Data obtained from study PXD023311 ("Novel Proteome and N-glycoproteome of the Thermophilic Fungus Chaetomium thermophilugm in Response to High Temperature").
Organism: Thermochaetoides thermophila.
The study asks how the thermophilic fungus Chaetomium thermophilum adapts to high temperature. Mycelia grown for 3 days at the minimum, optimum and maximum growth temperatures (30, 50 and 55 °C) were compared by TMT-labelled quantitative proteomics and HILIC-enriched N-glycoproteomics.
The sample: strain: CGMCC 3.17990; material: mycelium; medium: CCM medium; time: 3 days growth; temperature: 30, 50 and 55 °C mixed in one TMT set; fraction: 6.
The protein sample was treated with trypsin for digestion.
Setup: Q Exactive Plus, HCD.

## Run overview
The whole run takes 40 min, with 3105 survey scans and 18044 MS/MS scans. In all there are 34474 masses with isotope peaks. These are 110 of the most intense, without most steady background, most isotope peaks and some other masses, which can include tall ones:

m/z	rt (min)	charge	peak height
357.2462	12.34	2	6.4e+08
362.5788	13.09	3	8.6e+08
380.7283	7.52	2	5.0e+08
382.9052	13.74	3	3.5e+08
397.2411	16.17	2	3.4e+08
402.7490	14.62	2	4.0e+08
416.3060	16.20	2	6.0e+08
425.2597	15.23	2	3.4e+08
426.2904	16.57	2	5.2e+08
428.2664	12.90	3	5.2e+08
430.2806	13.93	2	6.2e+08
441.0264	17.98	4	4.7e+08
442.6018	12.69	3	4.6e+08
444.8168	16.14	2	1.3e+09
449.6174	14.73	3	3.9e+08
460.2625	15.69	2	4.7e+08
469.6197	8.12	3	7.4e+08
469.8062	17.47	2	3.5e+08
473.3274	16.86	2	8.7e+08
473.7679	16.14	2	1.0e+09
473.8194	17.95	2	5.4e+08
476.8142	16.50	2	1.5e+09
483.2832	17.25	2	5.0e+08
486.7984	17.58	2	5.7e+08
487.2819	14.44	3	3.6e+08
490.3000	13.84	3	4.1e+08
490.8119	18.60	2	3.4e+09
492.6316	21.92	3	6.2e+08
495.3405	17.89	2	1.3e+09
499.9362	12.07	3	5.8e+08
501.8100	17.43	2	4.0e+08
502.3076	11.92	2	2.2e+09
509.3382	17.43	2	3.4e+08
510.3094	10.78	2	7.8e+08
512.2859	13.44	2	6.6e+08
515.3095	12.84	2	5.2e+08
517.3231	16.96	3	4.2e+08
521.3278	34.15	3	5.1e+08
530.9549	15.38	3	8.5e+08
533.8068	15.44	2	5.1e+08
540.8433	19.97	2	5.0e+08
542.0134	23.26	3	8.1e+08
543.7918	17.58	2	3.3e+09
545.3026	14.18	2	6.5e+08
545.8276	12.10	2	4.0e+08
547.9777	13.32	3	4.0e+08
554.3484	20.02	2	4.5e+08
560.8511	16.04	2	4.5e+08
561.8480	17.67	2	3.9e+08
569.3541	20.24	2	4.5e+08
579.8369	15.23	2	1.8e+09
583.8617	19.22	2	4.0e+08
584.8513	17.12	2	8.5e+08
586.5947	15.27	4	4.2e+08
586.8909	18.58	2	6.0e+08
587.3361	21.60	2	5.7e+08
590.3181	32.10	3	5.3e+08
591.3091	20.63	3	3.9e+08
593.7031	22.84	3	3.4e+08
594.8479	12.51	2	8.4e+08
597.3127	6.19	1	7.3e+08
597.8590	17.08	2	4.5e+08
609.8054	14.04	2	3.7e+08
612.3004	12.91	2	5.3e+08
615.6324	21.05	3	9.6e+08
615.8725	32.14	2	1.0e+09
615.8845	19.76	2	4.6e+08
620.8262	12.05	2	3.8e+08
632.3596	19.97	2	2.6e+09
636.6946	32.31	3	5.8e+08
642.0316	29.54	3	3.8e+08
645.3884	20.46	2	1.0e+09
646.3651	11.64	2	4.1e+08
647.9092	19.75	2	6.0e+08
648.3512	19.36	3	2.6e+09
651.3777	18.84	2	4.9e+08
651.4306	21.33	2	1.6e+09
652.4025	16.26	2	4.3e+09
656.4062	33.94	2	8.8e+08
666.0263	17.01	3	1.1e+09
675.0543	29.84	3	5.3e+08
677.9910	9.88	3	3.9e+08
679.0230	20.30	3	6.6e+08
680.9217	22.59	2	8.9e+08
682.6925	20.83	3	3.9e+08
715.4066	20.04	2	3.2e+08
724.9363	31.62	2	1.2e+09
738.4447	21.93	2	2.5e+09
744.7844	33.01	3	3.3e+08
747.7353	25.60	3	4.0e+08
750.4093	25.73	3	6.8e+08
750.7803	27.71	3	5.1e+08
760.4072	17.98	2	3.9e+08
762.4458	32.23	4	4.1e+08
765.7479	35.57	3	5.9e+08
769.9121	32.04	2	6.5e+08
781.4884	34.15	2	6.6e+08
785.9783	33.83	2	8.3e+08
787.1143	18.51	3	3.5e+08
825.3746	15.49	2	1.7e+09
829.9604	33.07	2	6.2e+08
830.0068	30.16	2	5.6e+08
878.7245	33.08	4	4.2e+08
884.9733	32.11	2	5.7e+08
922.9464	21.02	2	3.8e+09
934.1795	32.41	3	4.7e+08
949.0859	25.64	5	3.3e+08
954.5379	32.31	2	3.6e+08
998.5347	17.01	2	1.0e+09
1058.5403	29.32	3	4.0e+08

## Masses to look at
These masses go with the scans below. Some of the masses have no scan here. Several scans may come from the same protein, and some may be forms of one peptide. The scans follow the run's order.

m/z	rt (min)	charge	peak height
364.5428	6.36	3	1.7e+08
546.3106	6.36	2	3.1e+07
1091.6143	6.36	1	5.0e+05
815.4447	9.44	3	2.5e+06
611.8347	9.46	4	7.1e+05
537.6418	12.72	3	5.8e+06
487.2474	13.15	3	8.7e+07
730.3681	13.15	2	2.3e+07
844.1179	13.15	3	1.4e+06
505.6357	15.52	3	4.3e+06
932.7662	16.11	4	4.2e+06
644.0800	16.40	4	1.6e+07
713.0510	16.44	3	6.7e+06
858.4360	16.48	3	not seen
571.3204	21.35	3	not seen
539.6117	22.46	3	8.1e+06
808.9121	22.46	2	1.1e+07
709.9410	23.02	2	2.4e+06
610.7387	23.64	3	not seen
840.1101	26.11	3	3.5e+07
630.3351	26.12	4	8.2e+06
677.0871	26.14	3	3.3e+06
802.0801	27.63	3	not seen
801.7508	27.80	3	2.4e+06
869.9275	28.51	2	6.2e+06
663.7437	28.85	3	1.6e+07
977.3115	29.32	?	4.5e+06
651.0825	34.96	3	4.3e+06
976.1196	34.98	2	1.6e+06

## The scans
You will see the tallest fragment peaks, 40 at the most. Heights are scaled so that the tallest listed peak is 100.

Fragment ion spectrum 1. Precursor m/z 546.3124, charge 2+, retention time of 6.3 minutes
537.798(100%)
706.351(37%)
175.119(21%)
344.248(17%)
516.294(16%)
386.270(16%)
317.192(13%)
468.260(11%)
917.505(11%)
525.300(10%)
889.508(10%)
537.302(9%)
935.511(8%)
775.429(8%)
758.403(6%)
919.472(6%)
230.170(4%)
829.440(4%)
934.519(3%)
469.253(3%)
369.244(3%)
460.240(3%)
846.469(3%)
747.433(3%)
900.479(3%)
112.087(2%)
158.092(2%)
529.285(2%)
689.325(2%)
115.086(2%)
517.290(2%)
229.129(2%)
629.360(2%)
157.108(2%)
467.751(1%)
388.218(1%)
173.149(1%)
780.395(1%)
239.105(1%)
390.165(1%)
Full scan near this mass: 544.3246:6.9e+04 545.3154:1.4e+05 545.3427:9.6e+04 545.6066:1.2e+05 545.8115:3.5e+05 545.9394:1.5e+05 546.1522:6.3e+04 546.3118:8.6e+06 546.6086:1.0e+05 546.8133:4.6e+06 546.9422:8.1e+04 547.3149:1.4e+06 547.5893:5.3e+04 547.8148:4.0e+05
Ranking:
  [+229.1629]-RPYEAAR (95%)
Source protein: 40S ribosomal protein s9-like protein (CTHT_0011770, G0S0Z4, Chaetomium thermophilum)
Matched peaks: 175.119 [y1]; 317.192 [y3]; 706.351 [y6]; 386.270 [b1]; 775.429 [b4]; 388.218 [b4++]; 846.469 [b5]; 917.505 [b6]; 157.108 [y1-H2O]; 158.092 [y1-NH3]; 229.129 [y2-NH3]; 689.325 [y6-NH3]; 629.360 [b3-NH3]; 758.403 [b4-NH3]; 829.440 [b5-NH3]; 900.479 [b6-NH3]; 747.433 [a4]; 889.508 [a6]; 537.302 [precursor-H2O++]; 537.798 [precursor-NH3++]; 390.165 [internal-PYE]; 112.087 [imm R-NH3]; 230.170 [cleaved tag]

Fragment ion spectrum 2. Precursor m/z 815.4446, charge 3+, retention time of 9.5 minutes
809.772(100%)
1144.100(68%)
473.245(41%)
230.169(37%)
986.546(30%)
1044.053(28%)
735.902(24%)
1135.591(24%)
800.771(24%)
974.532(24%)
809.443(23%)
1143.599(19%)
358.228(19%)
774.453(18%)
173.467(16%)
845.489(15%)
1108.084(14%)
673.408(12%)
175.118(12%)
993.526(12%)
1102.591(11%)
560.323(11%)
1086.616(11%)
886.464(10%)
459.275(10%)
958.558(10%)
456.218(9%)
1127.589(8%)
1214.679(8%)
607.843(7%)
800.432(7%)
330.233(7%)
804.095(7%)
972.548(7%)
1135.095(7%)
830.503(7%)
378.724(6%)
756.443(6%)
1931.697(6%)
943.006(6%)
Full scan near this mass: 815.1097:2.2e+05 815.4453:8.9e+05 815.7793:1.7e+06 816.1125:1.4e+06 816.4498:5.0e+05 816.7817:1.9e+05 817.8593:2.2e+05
Ranking:
  [+229.1629]-QTTLTAEQQQQQK[+229.1629]PSNR (99%)
Source protein: DASH complex subunit SPC34 (SPC34, G0S2A3, Chaetomium thermophilum)
Matched peaks: 175.118 [y1]; 473.245 [y4]; 830.503 [y5]; 958.558 [y6]; 1086.616 [y7]; 1214.679 [y8]; 607.843 [y8++]; 735.902 [y10++]; 886.464 [y13++]; 943.006 [y14++]; 993.526 [y15++]; 1044.053 [y16++]; 358.228 [b1]; 459.275 [b2]; 560.323 [b3]; 673.408 [b4]; 774.453 [b5]; 845.489 [b6]; 974.532 [b7]; 1102.591 [b8]; 986.546 [b13++]; 456.218 [y4-NH3]; 756.443 [b5-H2O]; 330.233 [a1]; 809.443 [precursor-H2O+++]; 809.772 [precursor-NH3+++]; 230.169 [cleaved tag]

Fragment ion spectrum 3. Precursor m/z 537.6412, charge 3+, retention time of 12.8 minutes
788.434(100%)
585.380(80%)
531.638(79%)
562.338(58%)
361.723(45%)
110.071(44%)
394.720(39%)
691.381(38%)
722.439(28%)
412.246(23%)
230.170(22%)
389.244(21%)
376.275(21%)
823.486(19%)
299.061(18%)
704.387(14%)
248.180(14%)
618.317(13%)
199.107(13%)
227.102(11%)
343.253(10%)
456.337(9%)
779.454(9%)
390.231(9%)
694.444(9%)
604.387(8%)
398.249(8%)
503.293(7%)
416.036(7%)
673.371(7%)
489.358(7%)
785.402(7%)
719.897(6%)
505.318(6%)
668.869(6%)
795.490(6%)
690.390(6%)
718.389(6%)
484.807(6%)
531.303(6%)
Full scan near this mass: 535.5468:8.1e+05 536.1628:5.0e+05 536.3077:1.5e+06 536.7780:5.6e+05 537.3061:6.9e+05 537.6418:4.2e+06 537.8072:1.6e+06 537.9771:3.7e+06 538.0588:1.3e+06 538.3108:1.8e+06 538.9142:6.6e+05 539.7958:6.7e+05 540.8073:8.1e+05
Ranking:
  [+229.1629]-IIEHTPEGEK[+229.1629] (99%)
Source protein: U1-type domain-containing protein (CTHT_0063990, G0SEJ7, Chaetomium thermophilum)
Matched peaks: 376.275 [y1]; 505.318 [y2]; 562.338 [y3]; 691.381 [y4]; 788.434 [y5]; 394.720 [y5++]; 343.253 [b1]; 456.337 [b2]; 585.380 [b3]; 722.439 [b4]; 361.723 [b4++]; 823.486 [b5]; 412.246 [b5++]; 673.371 [y4-H2O]; 694.444 [a4]; 795.490 [a5]; 531.638 [precursor-H2O+++]; 199.107 [internal-TP]; 227.102 [internal-PE]; 110.071 [imm H]; 230.170 [cleaved tag]

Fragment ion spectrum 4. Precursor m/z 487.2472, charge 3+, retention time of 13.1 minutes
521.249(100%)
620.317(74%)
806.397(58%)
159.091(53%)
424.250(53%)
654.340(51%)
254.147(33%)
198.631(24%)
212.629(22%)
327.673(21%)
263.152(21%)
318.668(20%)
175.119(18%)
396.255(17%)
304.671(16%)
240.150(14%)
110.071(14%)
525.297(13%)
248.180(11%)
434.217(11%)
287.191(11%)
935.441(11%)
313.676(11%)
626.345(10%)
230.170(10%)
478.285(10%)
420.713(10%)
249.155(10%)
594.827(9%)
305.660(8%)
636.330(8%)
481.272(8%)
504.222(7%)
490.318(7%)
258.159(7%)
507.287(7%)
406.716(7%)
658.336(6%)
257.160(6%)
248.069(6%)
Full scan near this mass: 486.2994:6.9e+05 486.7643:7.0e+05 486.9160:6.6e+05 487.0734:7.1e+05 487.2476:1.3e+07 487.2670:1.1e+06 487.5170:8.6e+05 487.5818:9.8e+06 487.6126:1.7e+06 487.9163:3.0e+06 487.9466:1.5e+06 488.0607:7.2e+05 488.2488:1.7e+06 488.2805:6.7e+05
Ranking:
  [+229.1629]-GHTEWVSC[+57.0215]VR (99%)
Source protein: Putative guanine nucleotide-binding protein (CTHT_0047160, G0S9U0, Chaetomium thermophilum)
Matched peaks: 175.119 [y1]; 434.217 [y3]; 521.249 [y4]; 620.317 [y5]; 806.397 [y6]; 935.441 [y7]; 287.191 [b1]; 424.250 [b2]; 212.629 [b2++]; 525.297 [b3]; 263.152 [b3++]; 654.340 [b4]; 327.673 [b4++]; 420.713 [b5++]; 257.160 [y2-NH3]; 504.222 [y4-NH3]; 507.287 [b3-H2O]; 254.147 [b3-H2O++]; 636.330 [b4-H2O]; 318.668 [b4-H2O++]; 396.255 [a2]; 626.345 [a4]; 248.069 [internal-SC[+57.0215]]; 110.071 [imm H]; 159.091 [imm W]; 230.170 [cleaved tag]

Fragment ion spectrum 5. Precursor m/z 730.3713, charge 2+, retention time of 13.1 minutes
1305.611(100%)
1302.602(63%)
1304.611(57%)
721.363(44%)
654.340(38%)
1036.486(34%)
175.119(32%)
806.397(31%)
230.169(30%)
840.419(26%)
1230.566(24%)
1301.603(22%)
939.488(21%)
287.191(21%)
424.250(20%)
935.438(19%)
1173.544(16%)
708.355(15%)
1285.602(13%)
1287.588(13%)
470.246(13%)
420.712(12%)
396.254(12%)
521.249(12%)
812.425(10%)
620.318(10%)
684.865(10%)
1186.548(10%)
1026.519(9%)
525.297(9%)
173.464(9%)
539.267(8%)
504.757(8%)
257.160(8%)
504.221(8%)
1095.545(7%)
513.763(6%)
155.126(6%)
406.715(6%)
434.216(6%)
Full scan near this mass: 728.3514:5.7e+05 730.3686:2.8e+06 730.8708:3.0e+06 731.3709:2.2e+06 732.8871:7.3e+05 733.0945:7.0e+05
Same neutral mass as scan 4, at another charge and at about the same time. The peaks in common include scan 4's b4, b5++, y1, y3, y4, y5, y6 and y7.
Ranking:
  [+229.1629]-GHTEWVSC[+57.0215]VR (99%)
Source protein: Putative guanine nucleotide-binding protein (CTHT_0047160, G0S9U0, Chaetomium thermophilum)
Matched peaks: 175.119 [y1]; 434.216 [y3]; 521.249 [y4]; 620.318 [y5]; 806.397 [y6]; 935.438 [y7]; 1036.486 [y8]; 1173.544 [y9]; 287.191 [b1]; 424.250 [b2]; 525.297 [b3]; 654.340 [b4]; 840.419 [b5]; 420.712 [b5++]; 939.488 [b6]; 470.246 [b6++]; 1026.519 [b7]; 513.763 [b7++]; 1186.548 [b8]; 257.160 [y2-NH3]; 504.221 [y4-NH3]; 504.757 [b7-H2O++]; 396.254 [a2]; 812.425 [a5]; 721.363 [precursor-H2O++]; 230.169 [cleaved tag]

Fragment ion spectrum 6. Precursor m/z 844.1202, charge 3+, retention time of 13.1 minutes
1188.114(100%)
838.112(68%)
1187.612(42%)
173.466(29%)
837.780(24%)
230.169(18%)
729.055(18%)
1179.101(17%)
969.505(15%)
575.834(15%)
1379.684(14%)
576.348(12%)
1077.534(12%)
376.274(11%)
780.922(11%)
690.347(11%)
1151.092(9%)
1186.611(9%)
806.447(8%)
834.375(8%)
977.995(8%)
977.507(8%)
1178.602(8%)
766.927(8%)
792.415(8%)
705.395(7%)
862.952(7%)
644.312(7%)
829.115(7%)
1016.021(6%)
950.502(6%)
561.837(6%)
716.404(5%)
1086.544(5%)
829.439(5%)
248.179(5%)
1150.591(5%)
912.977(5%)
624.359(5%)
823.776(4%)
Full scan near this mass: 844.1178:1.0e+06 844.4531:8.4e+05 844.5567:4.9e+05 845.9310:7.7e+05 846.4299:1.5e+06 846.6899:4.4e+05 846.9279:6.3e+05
Ranking:
  [+229.1629]-DREYK[+229.1629]PPSEYTEAEK[+229.1629] as its M+1 isotope (99%)
Source protein: Putative nicotinamide mononucleotide transmembrane transporter protein (CTHT_0050380, G0SD11, Chaetomium thermophilum)
Matched peaks: 376.274 [y1]; 576.348 [y3]; 705.395 [y4]; 806.447 [y5]; 969.505 [y6]; 1379.684 [y10]; 690.347 [y10++]; 950.502 [y12++]; 729.055 [y14+++]; 575.834 [b5++]; 624.359 [b6++]; 716.404 [b8++]; 780.922 [b9++]; 912.977 [b11++]; 977.507 [b12++]; 1077.534 [b14++]; 837.780 [precursor-H2O+++]; 838.112 [precursor-NH3+++]; 230.169 [cleaved tag]

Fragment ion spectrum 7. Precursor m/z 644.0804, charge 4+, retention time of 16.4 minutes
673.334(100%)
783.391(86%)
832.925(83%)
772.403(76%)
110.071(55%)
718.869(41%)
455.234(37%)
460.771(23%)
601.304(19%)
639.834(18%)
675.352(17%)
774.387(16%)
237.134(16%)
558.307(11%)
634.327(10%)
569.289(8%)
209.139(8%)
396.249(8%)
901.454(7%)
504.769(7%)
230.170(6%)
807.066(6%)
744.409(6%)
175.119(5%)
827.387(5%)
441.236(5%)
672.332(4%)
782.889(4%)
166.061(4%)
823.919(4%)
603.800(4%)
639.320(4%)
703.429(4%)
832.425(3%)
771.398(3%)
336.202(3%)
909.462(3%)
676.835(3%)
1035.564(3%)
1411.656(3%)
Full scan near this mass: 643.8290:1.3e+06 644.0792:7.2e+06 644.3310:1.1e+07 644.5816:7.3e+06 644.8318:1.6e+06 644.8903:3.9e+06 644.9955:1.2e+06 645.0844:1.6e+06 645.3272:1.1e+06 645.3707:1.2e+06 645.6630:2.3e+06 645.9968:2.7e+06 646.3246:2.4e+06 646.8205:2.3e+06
Ranking:
  [+229.1629]-GGVDDVHVESAGWDEASTK[+229.1629]R (99%)
Source protein: Putative nicotinamide mononucleotide transmembrane transporter protein (CTHT_0050380, G0SD11, Chaetomium thermophilum)
Matched peaks: 175.119 [y1]; 396.249 [y5++]; 460.771 [y6++]; 1035.564 [y7]; 639.834 [y9++]; 675.352 [y10++]; 718.869 [y11++]; 783.391 [y12++]; 832.925 [y13++]; 901.454 [y14++]; 601.304 [y14+++]; 634.327 [y15+++]; 558.307 [b4]; 673.334 [b5]; 772.403 [b6]; 909.462 [b7]; 455.234 [b7++]; 504.769 [b8++]; 569.289 [b9++]; 676.835 [b12++]; 827.387 [b14++]; 703.429 [y4-NH3]; 774.387 [y12-H2O++]; 823.919 [y13-H2O++]; 603.800 [b10-H2O++]; 639.320 [b11-H2O++]; 744.409 [a6]; 209.139 [internal-VH-CO]; 237.134 [internal-VH]; 336.202 [internal-VHV]; 110.071 [imm H]; 230.170 [cleaved tag]

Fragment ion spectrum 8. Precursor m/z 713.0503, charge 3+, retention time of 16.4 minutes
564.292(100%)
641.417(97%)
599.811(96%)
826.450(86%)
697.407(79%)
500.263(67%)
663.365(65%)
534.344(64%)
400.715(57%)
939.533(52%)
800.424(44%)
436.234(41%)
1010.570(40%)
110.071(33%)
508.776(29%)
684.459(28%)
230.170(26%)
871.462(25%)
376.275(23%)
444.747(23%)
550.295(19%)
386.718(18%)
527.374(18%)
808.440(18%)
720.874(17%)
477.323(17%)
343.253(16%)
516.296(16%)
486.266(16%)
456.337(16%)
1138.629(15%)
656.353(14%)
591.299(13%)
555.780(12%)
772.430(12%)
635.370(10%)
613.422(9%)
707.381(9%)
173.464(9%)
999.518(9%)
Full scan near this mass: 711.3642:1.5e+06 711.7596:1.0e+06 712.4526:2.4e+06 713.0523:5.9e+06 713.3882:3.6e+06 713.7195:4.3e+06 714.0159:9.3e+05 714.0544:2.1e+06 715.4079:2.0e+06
Ranking:
  [+229.1629]-QGTFHAQQAIEYGTK[+229.1629] (95%)
Source protein: Succinate--CoA ligase [ADP-forming] subunit alpha, mitochondrial (CTHT_0068800, G0SH58, Chaetomium thermophilum)
Matched peaks: 376.275 [y1]; 477.323 [y2]; 534.344 [y3]; 697.407 [y4]; 826.450 [y5]; 939.533 [y6]; 1010.570 [y7]; 1138.629 [y8]; 516.296 [b3]; 663.365 [b4]; 800.424 [b5]; 400.715 [b5++]; 871.462 [b6]; 436.234 [b6++]; 999.518 [b7]; 500.263 [b7++]; 564.292 [b8++]; 599.811 [b9++]; 656.353 [b10++]; 720.874 [b11++]; 808.440 [y5-H2O]; 555.780 [b8-NH3++]; 591.299 [b9-NH3++]; 635.370 [a4]; 772.430 [a5]; 707.381 [precursor-NH3+++]; 110.071 [imm H]; 230.170 [cleaved tag]

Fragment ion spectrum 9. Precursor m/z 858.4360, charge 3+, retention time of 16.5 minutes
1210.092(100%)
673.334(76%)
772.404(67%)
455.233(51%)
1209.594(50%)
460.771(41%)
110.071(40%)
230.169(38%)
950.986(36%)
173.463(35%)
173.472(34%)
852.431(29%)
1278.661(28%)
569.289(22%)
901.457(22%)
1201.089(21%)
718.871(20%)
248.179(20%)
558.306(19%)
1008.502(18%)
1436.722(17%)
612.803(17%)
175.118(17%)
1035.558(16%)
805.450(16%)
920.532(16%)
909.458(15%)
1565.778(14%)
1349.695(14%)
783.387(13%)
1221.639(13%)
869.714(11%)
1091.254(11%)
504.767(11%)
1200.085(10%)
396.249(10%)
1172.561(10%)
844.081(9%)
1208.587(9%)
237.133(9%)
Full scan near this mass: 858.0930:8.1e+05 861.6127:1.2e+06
Same neutral mass as scan 7, in a different charge state and at about the same time. Shared peaks include scan 7's b9++, y1, y5++, y6++, y7, y11++, y12++ and y14++.
Ranking:
  [+229.1629]-GGVDDVHVESAGWDEASTK[+229.1629]R (99%)
Source protein: Putative nicotinamide mononucleotide transmembrane transporter protein (CTHT_0050380, G0SD11, Chaetomium thermophilum)
Matched peaks: 175.118 [y1]; 396.249 [y5++]; 920.532 [y6]; 460.771 [y6++]; 1035.558 [y7]; 1221.639 [y8]; 1278.661 [y9]; 1349.695 [y10]; 1436.722 [y11]; 718.871 [y11++]; 1565.778 [y12]; 783.387 [y12++]; 901.457 [y14++]; 950.986 [y15++]; 1008.502 [y16++]; 558.306 [b4]; 673.334 [b5]; 772.404 [b6]; 909.458 [b7]; 455.233 [b7++]; 504.767 [b8++]; 569.289 [b9++]; 612.803 [b10++]; 1200.085 [b19++]; 852.431 [precursor-H2O+++]; 237.133 [internal-VH]; 110.071 [imm H]; 230.169 [cleaved tag]

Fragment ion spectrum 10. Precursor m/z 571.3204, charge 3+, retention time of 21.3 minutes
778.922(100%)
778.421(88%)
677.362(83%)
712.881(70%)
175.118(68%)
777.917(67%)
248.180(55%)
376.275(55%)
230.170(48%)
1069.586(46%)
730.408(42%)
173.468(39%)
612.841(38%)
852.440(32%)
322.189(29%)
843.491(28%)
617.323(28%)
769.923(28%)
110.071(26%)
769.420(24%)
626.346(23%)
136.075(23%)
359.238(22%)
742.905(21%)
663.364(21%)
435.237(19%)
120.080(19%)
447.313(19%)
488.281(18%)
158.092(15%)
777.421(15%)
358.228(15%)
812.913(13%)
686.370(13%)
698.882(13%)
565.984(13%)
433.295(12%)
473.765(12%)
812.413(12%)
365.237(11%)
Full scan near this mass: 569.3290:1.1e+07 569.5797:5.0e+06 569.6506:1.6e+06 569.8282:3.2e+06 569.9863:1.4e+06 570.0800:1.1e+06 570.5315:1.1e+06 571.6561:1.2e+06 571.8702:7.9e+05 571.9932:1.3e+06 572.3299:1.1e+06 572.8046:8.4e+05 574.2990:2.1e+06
Ranking:
  [+229.1629]-QERPELLEEALR (99%)
Source protein: Uncharacterized protein (CTHT_0067220, G0SGQ8, Chaetomium thermophilum)
Matched peaks: 175.118 [y1]; 359.238 [y3]; 488.281 [y4]; 617.323 [y5]; 730.408 [y6]; 843.491 [y7]; 1069.586 [y9]; 358.228 [b1]; 322.189 [b3++]; 435.237 [b5++]; 612.841 [b8++]; 677.362 [b9++]; 712.881 [b10++]; 769.420 [b11++]; 158.092 [y1-NH3]; 626.346 [b3-NH3]; 852.440 [b5-NH3]; 230.170 [cleaved tag]; 769.923 [b11++ isotope]

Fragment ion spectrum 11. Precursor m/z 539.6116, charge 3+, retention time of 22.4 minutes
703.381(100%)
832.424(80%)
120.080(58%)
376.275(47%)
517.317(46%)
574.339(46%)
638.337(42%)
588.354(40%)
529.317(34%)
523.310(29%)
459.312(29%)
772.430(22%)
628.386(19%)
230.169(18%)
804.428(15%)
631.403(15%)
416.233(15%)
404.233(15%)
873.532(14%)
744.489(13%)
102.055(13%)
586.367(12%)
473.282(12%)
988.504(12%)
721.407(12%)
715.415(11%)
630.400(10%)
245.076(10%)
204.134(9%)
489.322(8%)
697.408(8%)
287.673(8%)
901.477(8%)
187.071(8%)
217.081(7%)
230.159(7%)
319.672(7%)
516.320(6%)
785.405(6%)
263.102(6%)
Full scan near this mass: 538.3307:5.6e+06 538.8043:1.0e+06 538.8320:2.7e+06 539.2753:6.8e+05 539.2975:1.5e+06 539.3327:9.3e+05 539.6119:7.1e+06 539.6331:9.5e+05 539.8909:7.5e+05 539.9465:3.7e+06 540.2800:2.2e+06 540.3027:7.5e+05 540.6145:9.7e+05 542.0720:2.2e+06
Ranking:
  [+229.1629]-SSLADEFDM[+15.9949]K[+229.1629] (99%)
Source protein: Putative nicotinamide mononucleotide transmembrane transporter protein (CTHT_0050380, G0SD11, Chaetomium thermophilum)
Matched peaks: 376.275 [y1]; 523.310 [y2]; 638.337 [y3]; 319.672 [y3++]; 785.405 [y4]; 404.233 [b2]; 517.317 [b3]; 588.354 [b4]; 703.381 [b5]; 832.424 [b6]; 459.312 [y2-CH4SO]; 574.339 [y3-CH4SO]; 287.673 [y3-CH4SO++]; 721.407 [y4-CH4SO]; 489.322 [a3]; 804.428 [a6]; 187.071 [internal-AD]; 217.081 [internal-DE-CO]; 245.076 [internal-DE]; 263.102 [internal-FD]; 102.055 [imm E]; 120.080 [imm F]; 230.169 [cleaved tag]
Probably mixed in: [+229.1629]-ADLVSEGELQAVR [z=3] - 416.233 [b2]; 473.282 [y4]; 529.317 [b3]; 586.367 [y5]; 628.386 [b4]; 715.415 [b5]; 772.430 [y7]; 901.477 [b7]; 988.504 [y9]

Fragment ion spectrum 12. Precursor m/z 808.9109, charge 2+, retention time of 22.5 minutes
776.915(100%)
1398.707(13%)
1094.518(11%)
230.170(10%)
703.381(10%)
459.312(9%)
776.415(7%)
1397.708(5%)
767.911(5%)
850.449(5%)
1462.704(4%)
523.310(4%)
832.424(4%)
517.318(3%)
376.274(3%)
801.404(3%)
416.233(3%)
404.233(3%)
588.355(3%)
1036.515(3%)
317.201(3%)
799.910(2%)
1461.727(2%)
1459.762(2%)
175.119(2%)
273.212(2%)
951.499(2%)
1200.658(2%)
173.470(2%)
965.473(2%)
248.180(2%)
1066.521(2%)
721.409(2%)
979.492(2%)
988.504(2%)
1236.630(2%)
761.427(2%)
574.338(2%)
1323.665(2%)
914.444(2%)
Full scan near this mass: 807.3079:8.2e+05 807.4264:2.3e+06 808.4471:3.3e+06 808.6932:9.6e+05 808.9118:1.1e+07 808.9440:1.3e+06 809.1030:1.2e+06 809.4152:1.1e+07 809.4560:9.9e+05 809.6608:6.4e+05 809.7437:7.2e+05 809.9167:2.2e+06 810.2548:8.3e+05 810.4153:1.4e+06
The same neutral mass as scan 11, in a different charge state and at about the same time. The peaks in common include that scan's b2, b3, b4, b5, b6, y1 and y2.
Ranking:
  [+229.1629]-SSLADEFDM[+15.9949]K[+229.1629] (99%)
Source protein: Putative nicotinamide mononucleotide transmembrane transporter protein (CTHT_0050380, G0SD11, Chaetomium thermophilum)
Matched peaks: 376.274 [y1]; 523.310 [y2]; 914.444 [y5]; 317.201 [b1]; 404.233 [b2]; 517.318 [b3]; 588.355 [b4]; 703.381 [b5]; 832.424 [b6]; 979.492 [b7]; 1094.518 [b8]; 459.312 [y2-CH4SO]; 574.338 [y3-CH4SO]; 721.409 [y4-CH4SO]; 850.449 [y5-CH4SO]; 965.473 [y6-CH4SO]; 1036.515 [y7-CH4SO]; 1236.630 [y9-CH4SO]; 951.499 [a7]; 1066.521 [a8]; 776.915 [precursor-CH4SO++]; 799.910 [precursor-H2O++]; 230.170 [cleaved tag]

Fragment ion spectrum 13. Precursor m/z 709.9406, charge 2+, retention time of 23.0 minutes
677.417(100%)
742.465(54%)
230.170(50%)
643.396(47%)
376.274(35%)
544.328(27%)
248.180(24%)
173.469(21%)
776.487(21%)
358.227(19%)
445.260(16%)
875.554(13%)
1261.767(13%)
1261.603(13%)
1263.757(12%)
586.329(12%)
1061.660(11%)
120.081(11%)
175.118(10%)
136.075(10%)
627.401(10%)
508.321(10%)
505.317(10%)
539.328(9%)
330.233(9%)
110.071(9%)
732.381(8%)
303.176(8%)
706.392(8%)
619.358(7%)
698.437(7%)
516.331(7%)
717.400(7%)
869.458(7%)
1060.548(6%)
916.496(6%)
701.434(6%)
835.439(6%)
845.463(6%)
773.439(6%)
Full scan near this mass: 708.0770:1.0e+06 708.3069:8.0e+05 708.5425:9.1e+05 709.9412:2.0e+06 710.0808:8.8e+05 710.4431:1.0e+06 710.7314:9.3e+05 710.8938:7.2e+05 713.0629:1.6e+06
Ranking:
  [+229.1629]-QSVVVPGFK[+229.1629] (99%)
Source protein: FAD-binding PCMH-type domain-containing protein (CTHT_0069200, G0SH96, Chaetomium thermophilum)
Matched peaks: 376.274 [y1]; 677.417 [y4]; 776.487 [y5]; 875.554 [y6]; 1061.660 [y8]; 358.227 [b1]; 445.260 [b2]; 544.328 [b3]; 643.396 [b4]; 742.465 [b5]; 330.233 [a1]; 516.331 [a3]; 701.434 [precursor-NH3++]; 120.081 [imm F]; 230.170 [cleaved tag]

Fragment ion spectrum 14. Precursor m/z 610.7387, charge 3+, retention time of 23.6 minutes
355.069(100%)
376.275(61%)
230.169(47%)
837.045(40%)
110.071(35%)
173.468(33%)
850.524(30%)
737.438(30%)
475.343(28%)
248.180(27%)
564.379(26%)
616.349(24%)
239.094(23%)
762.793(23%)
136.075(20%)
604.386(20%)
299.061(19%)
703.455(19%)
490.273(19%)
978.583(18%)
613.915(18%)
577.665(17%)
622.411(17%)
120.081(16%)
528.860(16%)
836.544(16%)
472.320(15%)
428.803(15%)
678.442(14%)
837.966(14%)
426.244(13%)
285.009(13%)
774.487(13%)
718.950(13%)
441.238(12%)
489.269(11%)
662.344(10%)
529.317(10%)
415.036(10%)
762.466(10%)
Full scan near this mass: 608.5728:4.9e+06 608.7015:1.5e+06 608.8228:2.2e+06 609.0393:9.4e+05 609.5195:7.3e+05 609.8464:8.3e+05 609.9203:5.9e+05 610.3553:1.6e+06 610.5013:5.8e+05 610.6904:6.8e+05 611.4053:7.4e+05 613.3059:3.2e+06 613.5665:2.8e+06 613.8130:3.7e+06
Ranking:
  [+229.1629]-LK[+229.1629]GVSLAVEVK[+229.1629] (99%)
Source protein: Riboflavin kinase (CTHT_0041380, G0SA87, Chaetomium thermophilum)
Matched peaks: 376.275 [y1]; 475.343 [y2]; 604.386 [y3]; 703.455 [y4]; 774.487 [y5]; 428.803 [b4++]; 472.320 [b5++]; 528.860 [b6++]; 564.379 [b7++]; 613.915 [b8++]; 678.442 [b9++]; 230.169 [cleaved tag]

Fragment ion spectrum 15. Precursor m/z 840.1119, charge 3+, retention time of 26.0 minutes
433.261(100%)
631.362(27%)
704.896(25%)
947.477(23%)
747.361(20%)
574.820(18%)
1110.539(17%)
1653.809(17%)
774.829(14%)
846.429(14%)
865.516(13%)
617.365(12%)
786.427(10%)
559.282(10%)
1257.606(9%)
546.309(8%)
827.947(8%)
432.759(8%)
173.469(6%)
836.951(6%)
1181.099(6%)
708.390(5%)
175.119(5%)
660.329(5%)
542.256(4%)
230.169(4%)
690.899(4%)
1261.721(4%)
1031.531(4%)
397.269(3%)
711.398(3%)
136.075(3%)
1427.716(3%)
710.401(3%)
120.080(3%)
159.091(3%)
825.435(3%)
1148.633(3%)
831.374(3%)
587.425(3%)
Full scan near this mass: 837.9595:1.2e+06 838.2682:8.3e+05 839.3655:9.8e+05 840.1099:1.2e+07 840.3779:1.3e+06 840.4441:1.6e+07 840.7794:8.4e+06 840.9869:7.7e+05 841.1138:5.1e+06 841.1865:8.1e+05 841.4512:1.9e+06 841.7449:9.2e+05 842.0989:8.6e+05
Ranking:
  [+229.1629]-K[+229.1629]YDPEGLFYTVSTPGTER (99%)
Source protein: FAD-binding PCMH-type domain-containing protein (CTHT_0069200, G0SH96, Chaetomium thermophilum)
Matched peaks: 175.119 [y1]; 559.282 [y5]; 660.329 [y6]; 747.361 [y7]; 846.429 [y8]; 947.477 [y9]; 1110.539 [y10]; 1257.606 [y11]; 1427.716 [y13]; 1653.809 [y15]; 587.425 [b1]; 865.516 [b3]; 433.261 [b3++]; 546.309 [b5++]; 1148.633 [b6]; 574.820 [b6++]; 1261.721 [b7]; 631.362 [b7++]; 704.896 [b8++]; 786.427 [b9++]; 836.951 [b10++]; 542.256 [y5-NH3]; 827.947 [b10-H2O++]; 120.080 [imm F]; 136.075 [imm Y]; 230.169 [cleaved tag]

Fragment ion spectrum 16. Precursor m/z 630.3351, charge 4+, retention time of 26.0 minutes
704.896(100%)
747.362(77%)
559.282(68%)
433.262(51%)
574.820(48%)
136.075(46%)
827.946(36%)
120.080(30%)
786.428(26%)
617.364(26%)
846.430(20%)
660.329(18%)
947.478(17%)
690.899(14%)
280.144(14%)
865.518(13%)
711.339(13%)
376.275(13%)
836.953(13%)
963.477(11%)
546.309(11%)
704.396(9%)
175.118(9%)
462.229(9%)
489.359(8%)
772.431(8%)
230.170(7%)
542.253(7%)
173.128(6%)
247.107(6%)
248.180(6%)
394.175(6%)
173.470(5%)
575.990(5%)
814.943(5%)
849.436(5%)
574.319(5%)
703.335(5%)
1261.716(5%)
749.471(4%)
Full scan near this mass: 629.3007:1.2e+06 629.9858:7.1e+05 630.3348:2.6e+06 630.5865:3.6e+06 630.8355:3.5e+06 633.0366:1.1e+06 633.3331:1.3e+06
The same neutral mass as scan 15, in a different charge state and at about the same time. Recurring here: scan 15's b9++, b10++, y1, y5, y6, y7, y8 and y9.
Ranking:
  [+229.1629]-K[+229.1629]YDPEGLFYTVSTPGTER (99%)
Source protein: FAD-binding PCMH-type domain-containing protein (CTHT_0069200, G0SH96, Chaetomium thermophilum)
Matched peaks: 175.118 [y1]; 462.229 [y4]; 559.282 [y5]; 280.144 [y5++]; 660.329 [y6]; 747.362 [y7]; 846.430 [y8]; 947.478 [y9]; 865.518 [b3]; 433.262 [b3++]; 546.309 [b5++]; 574.820 [b6++]; 1261.716 [b7]; 704.896 [b8++]; 786.428 [b9++]; 836.953 [b10++]; 542.253 [y5-NH3]; 827.946 [b10-H2O++]; 120.080 [imm F]; 136.075 [imm Y]; 230.170 [cleaved tag]

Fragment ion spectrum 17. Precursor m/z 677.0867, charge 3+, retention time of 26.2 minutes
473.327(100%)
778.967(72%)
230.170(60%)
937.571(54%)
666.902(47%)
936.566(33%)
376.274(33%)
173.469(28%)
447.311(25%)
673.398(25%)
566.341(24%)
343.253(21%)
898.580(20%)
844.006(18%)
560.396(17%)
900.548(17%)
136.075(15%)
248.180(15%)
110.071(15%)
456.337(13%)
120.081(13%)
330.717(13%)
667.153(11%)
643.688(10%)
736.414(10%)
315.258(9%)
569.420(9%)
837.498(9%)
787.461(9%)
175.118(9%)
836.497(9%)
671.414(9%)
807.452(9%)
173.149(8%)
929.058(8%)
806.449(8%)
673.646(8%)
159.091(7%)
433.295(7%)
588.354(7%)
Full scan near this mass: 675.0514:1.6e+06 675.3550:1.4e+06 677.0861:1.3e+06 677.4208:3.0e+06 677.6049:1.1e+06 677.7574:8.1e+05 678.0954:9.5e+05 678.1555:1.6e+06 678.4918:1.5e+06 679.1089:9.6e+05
Ranking:
  [+229.1629]-ILLTLDE[+57.0215]K[+229.1629]DPK[+229.1629] (70%)
  another sequence or form (30%)
Source protein: 40S ribosomal protein s9-like protein (CTHT_0011770, G0S0Z4, Chaetomium thermophilum), if the peptide is right
Matched peaks: 376.274 [y1]; 473.327 [y2]; 588.354 [y3]; 566.341 [y5++]; 787.461 [y9++]; 844.006 [y10++]; 343.253 [b1]; 456.337 [b2]; 569.420 [b3]; 898.580 [b6]; 778.967 [b9++]; 315.258 [a1]; 671.414 [precursor-NH3+++]; 230.170 [cleaved tag]

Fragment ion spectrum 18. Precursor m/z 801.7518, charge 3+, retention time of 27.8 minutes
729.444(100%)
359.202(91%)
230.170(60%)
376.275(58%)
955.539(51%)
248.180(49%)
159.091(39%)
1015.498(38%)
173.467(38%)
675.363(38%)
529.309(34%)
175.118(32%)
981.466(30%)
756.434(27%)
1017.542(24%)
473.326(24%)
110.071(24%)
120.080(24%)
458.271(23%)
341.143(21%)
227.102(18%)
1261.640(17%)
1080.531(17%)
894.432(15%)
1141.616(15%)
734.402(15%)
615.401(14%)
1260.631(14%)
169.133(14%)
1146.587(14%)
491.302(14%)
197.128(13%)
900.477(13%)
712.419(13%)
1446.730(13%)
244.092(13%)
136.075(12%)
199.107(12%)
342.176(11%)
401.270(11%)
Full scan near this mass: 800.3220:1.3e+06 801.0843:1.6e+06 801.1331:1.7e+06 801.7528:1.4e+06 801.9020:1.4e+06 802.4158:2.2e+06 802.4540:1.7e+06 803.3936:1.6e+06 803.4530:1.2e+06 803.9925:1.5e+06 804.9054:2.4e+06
Ranking:
  [+229.1629]-FSPNPQNPVIVSC[+57.0215]GWDK[+229.1629] (99%)
Source protein: Putative guanine nucleotide-binding protein (CTHT_0047160, G0S9U0, Chaetomium thermophilum)
Matched peaks: 376.275 [y1]; 491.302 [y2]; 734.402 [y4]; 894.432 [y5]; 981.466 [y6]; 1080.531 [y7]; 675.363 [b4]; 900.477 [b6]; 120.080 [imm F]; 159.091 [imm W]; 230.170 [cleaved tag]

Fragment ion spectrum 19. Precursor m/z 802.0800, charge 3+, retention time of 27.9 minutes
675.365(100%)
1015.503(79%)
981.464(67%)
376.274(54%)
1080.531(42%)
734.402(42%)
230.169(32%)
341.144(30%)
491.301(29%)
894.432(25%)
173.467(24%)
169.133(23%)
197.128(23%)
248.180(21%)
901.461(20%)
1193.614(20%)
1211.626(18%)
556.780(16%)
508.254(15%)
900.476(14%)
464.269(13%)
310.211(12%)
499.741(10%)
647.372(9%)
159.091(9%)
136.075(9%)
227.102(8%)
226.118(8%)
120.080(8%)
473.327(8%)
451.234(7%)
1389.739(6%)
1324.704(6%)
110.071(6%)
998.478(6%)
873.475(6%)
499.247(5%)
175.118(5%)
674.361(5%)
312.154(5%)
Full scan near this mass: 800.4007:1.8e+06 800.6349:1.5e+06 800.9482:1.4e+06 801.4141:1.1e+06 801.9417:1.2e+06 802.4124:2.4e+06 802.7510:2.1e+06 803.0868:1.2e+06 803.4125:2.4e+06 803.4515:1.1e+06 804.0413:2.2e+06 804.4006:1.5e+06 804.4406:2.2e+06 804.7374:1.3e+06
Compared with scan 18, the neutral mass is about 0.98 Da heavier. Recurring here: that scan's b4, y1, y2, y4, y5, y6 and y7. Moved by the same mass: that scan's b6 to 901.461.
Ranking:
  [+229.1629]-FSPNPQ[+0.9840]NPVIVSC[+57.0215]GWDK[+229.1629] (70%)
  [+229.1629]-FSPNPQN[+0.9840]PVIVSC[+57.0215]GWDK[+229.1629] (25%)
Too few site-determining ions to place the modification firmly.
Source protein: Putative guanine nucleotide-binding protein (CTHT_0047160, G0S9U0, Chaetomium thermophilum)
Matched peaks, taking the likeliest candidate: 376.274 [y1]; 491.301 [y2]; 734.402 [y4]; 894.432 [y5]; 981.464 [y6]; 1080.531 [y7]; 1193.614 [y8]; 1389.739 [y10]; 464.269 [b2]; 675.365 [b4]; 901.461 [b6]; 1015.503 [b7]; 1211.626 [b9]; 1324.704 [b10]; 998.478 [b7-NH3]; 647.372 [a4]; 169.133 [internal-PV-CO]; 197.128 [internal-PV]; 227.102 [internal-PQ[+0.9840]]; 310.211 [internal-PVI]; 341.144 [internal-NPQ[+0.9840]]; 120.080 [imm F]; 159.091 [imm W]; 230.169 [cleaved tag]

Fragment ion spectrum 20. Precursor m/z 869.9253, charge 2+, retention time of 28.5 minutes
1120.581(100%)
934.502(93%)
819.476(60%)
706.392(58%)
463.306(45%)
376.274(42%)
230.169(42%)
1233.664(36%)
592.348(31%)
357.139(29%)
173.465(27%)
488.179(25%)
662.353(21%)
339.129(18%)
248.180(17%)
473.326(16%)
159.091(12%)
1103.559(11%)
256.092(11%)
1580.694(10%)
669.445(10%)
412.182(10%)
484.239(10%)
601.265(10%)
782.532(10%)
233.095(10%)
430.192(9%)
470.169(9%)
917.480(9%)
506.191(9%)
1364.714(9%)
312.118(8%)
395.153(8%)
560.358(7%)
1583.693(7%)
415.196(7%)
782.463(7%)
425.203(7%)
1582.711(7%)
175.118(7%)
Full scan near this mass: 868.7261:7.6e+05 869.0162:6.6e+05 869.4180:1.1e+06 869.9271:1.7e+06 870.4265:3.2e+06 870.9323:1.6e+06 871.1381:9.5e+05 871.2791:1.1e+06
Ranking:
  DGTTMLWDLNESK[+229.1629] (99%)
Source protein: Putative guanine nucleotide-binding protein (CTHT_0047160, G0S9U0, Chaetomium thermophilum)
Matched peaks: 376.274 [y1]; 463.306 [y2]; 592.348 [y3]; 706.392 [y4]; 819.476 [y5]; 934.502 [y6]; 1120.581 [y7]; 1233.664 [y8]; 1364.714 [y9]; 506.191 [b5]; 917.480 [y6-NH3]; 1103.559 [y7-NH3]; 256.092 [b3-H2O]; 357.139 [b4-H2O]; 488.179 [b5-H2O]; 601.265 [b6-H2O]; 233.095 [internal-TM]; 415.196 [internal-LWD]; 159.091 [imm W]; 230.169 [cleaved tag]

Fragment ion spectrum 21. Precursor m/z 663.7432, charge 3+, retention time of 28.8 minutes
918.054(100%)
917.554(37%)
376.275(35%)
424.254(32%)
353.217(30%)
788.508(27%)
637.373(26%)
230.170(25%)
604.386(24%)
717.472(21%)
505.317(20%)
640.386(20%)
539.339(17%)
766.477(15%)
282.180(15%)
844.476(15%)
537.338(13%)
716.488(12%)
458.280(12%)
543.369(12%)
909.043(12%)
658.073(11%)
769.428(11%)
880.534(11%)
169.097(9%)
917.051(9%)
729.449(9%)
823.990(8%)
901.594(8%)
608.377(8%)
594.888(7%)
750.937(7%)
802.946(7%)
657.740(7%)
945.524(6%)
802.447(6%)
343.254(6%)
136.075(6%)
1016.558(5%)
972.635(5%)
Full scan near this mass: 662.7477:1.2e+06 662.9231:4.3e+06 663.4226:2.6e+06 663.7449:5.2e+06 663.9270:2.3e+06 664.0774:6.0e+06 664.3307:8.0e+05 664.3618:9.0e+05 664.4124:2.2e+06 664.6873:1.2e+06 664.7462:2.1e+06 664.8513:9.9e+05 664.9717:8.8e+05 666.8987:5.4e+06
Ranking:
  [+229.1629]-LDTLEK[+229.1629]DLNLK[+229.1629] (99%)
Source protein: Putative nicotinamide mononucleotide transmembrane transporter protein (CTHT_0050380, G0SD11, Chaetomium thermophilum)
Matched peaks: 376.275 [y1]; 716.488 [y4]; 594.888 [y6++]; 766.477 [y9++]; 823.990 [y10++]; 343.254 [b1]; 458.280 [b2]; 637.373 [b7++]; 750.937 [b9++]; 657.740 [precursor-H2O+++]; 658.073 [precursor-NH3+++]; 230.170 [cleaved tag]

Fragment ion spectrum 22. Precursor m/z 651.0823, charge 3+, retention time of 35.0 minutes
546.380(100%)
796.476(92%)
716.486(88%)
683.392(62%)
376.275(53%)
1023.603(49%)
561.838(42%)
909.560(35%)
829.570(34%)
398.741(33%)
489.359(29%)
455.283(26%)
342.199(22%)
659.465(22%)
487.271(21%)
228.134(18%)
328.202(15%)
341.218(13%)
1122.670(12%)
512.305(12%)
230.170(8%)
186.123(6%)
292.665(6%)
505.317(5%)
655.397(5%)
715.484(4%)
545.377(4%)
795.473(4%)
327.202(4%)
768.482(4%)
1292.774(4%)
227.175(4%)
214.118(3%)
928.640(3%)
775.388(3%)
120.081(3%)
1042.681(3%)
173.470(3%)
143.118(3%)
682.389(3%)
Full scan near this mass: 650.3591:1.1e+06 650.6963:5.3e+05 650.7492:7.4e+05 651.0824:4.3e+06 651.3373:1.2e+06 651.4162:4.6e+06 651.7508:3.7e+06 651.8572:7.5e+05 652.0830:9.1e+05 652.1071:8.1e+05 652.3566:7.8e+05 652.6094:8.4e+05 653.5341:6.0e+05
Ranking:
  [+229.1629]-EQPVLLNVLGLGIK[+229.1629] (99%)
Source protein: tRNA wybutosine-synthesizing protein 4 (CTHT_0005830, G0RY89, Chaetomium thermophilum)
Matched peaks: 376.275 [y1]; 489.359 [y2]; 546.380 [y3]; 659.465 [y4]; 716.486 [y5]; 829.570 [y6]; 928.640 [y7]; 1042.681 [y8]; 487.271 [b2]; 683.392 [b4]; 796.476 [b5]; 909.560 [b6]; 1023.603 [b7]; 1122.670 [b8]; 1292.774 [b10]; 655.397 [a4]; 768.482 [a5]; 186.123 [internal-NV-CO]; 214.118 [internal-NV]; 227.175 [internal-LL]; 228.134 [internal-LN]; 327.202 [internal-LNV]; 341.218 [internal-LLN]; 230.170 [cleaved tag]

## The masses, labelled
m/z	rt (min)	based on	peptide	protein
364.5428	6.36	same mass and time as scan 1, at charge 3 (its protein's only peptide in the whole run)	[+229.1629]-RPYEAAR	40S ribosomal protein s9-like protein (G0S0Z4) (rests on one peptide)
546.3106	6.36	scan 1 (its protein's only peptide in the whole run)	[+229.1629]-RPYEAAR	40S ribosomal protein s9-like protein (G0S0Z4) (rests on one peptide)
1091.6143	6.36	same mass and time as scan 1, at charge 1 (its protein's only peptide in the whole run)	[+229.1629]-RPYEAAR	40S ribosomal protein s9-like protein (G0S0Z4) (rests on one peptide)
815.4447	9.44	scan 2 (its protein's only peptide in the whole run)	[+229.1629]-QTTLTAEQQQQQK[+229.1629]PSNR	SPC34 (rests on one peptide)
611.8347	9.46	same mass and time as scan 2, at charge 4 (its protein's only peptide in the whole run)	[+229.1629]-QTTLTAEQQQQQK[+229.1629]PSNR	SPC34 (rests on one peptide)
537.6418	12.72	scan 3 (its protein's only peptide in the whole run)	[+229.1629]-IIEHTPEGEK[+229.1629]	U1-type domain-containing protein (G0SEJ7) (rests on one peptide)
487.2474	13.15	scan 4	[+229.1629]-GHTEWVSC[+57.0215]VR	Putative guanine nucleotide-binding protein (G0S9U0)
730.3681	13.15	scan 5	[+229.1629]-GHTEWVSC[+57.0215]VR	Putative guanine nucleotide-binding protein (G0S9U0)
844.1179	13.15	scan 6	[+229.1629]-DREYK[+229.1629]PPSEYTEAEK[+229.1629] as its M+1 isotope	Putative nicotinamide mononucleotide transmembrane transporter protein (G0SD11)
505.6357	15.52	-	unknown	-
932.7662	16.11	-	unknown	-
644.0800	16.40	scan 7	[+229.1629]-GGVDDVHVESAGWDEASTK[+229.1629]R	Putative nicotinamide mononucleotide transmembrane transporter protein (G0SD11)
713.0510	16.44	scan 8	[+229.1629]-QGTFHAQQAIEYGTK[+229.1629]	Succinate--CoA ligase [ADP-forming] subunit alpha, mitochondrial (G0SH58)
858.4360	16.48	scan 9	[+229.1629]-GGVDDVHVESAGWDEASTK[+229.1629]R	Putative nicotinamide mononucleotide transmembrane transporter protein (G0SD11)
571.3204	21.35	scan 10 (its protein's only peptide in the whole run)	[+229.1629]-QERPELLEEALR	Uncharacterized protein (G0SGQ8) (rests on one peptide)
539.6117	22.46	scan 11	[+229.1629]-SSLADEFDM[+15.9949]K[+229.1629]	Putative nicotinamide mononucleotide transmembrane transporter protein (G0SD11)
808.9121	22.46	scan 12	[+229.1629]-SSLADEFDM[+15.9949]K[+229.1629]	Putative nicotinamide mononucleotide transmembrane transporter protein (G0SD11)
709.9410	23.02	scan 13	[+229.1629]-QSVVVPGFK[+229.1629]	FAD-binding PCMH-type domain-containing protein (G0SH96)
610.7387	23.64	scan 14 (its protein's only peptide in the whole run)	[+229.1629]-LK[+229.1629]GVSLAVEVK[+229.1629]	Riboflavin kinase (G0SA87) (rests on one peptide)
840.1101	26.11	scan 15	[+229.1629]-K[+229.1629]YDPEGLFYTVSTPGTER	FAD-binding PCMH-type domain-containing protein (G0SH96)
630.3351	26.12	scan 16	[+229.1629]-K[+229.1629]YDPEGLFYTVSTPGTER	FAD-binding PCMH-type domain-containing protein (G0SH96)
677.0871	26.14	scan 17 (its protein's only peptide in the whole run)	[+229.1629]-ILLTLDE[+57.0215]K[+229.1629]DPK[+229.1629] (uncertain)	40S ribosomal protein s9-like protein (G0S0Z4), if the peptide is right (rests on one peptide)
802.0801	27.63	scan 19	[+229.1629]-FSPNPQ[+0.9840]NPVIVSC[+57.0215]GWDK[+229.1629] (site uncertain)	Putative guanine nucleotide-binding protein (G0S9U0)
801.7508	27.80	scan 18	[+229.1629]-FSPNPQNPVIVSC[+57.0215]GWDK[+229.1629]	Putative guanine nucleotide-binding protein (G0S9U0)
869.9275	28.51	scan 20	DGTTMLWDLNESK[+229.1629]	Putative guanine nucleotide-binding protein (G0S9U0)
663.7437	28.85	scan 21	[+229.1629]-LDTLEK[+229.1629]DLNLK[+229.1629]	Putative nicotinamide mononucleotide transmembrane transporter protein (G0SD11)
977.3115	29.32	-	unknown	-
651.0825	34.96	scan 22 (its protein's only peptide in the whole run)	[+229.1629]-EQPVLLNVLGLGIK[+229.1629]	tRNA wybutosine-synthesizing protein 4 (G0RY89) (rests on one peptide)
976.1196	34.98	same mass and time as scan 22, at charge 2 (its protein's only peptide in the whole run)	[+229.1629]-EQPVLLNVLGLGIK[+229.1629]	tRNA wybutosine-synthesizing protein 4 (G0RY89) (rests on one peptide)

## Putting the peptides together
- Scans 4, 5, 18, 19 and 20: 3 peptides of Putative guanine nucleotide-binding protein (CTHT_0047160, G0S9U0, Chaetomium thermophilum). These scans cover residues 146-172 and 213-225 of its 316 residues.
- Scans 6, 7, 9, 11, 12 and 21: 4 peptides of Putative nicotinamide mononucleotide transmembrane transporter protein (CTHT_0050380, G0SD11, Chaetomium thermophilum). These scans cover residues 29-48, 80-90, 267-276 and 474-488 of its 505 residues.
- Scans 13, 15 and 16: 2 peptides of FAD-binding PCMH-type domain-containing protein (CTHT_0069200, G0SH96, Chaetomium thermophilum). These scans cover residues 22-30 and 572-589 of its 603 residues.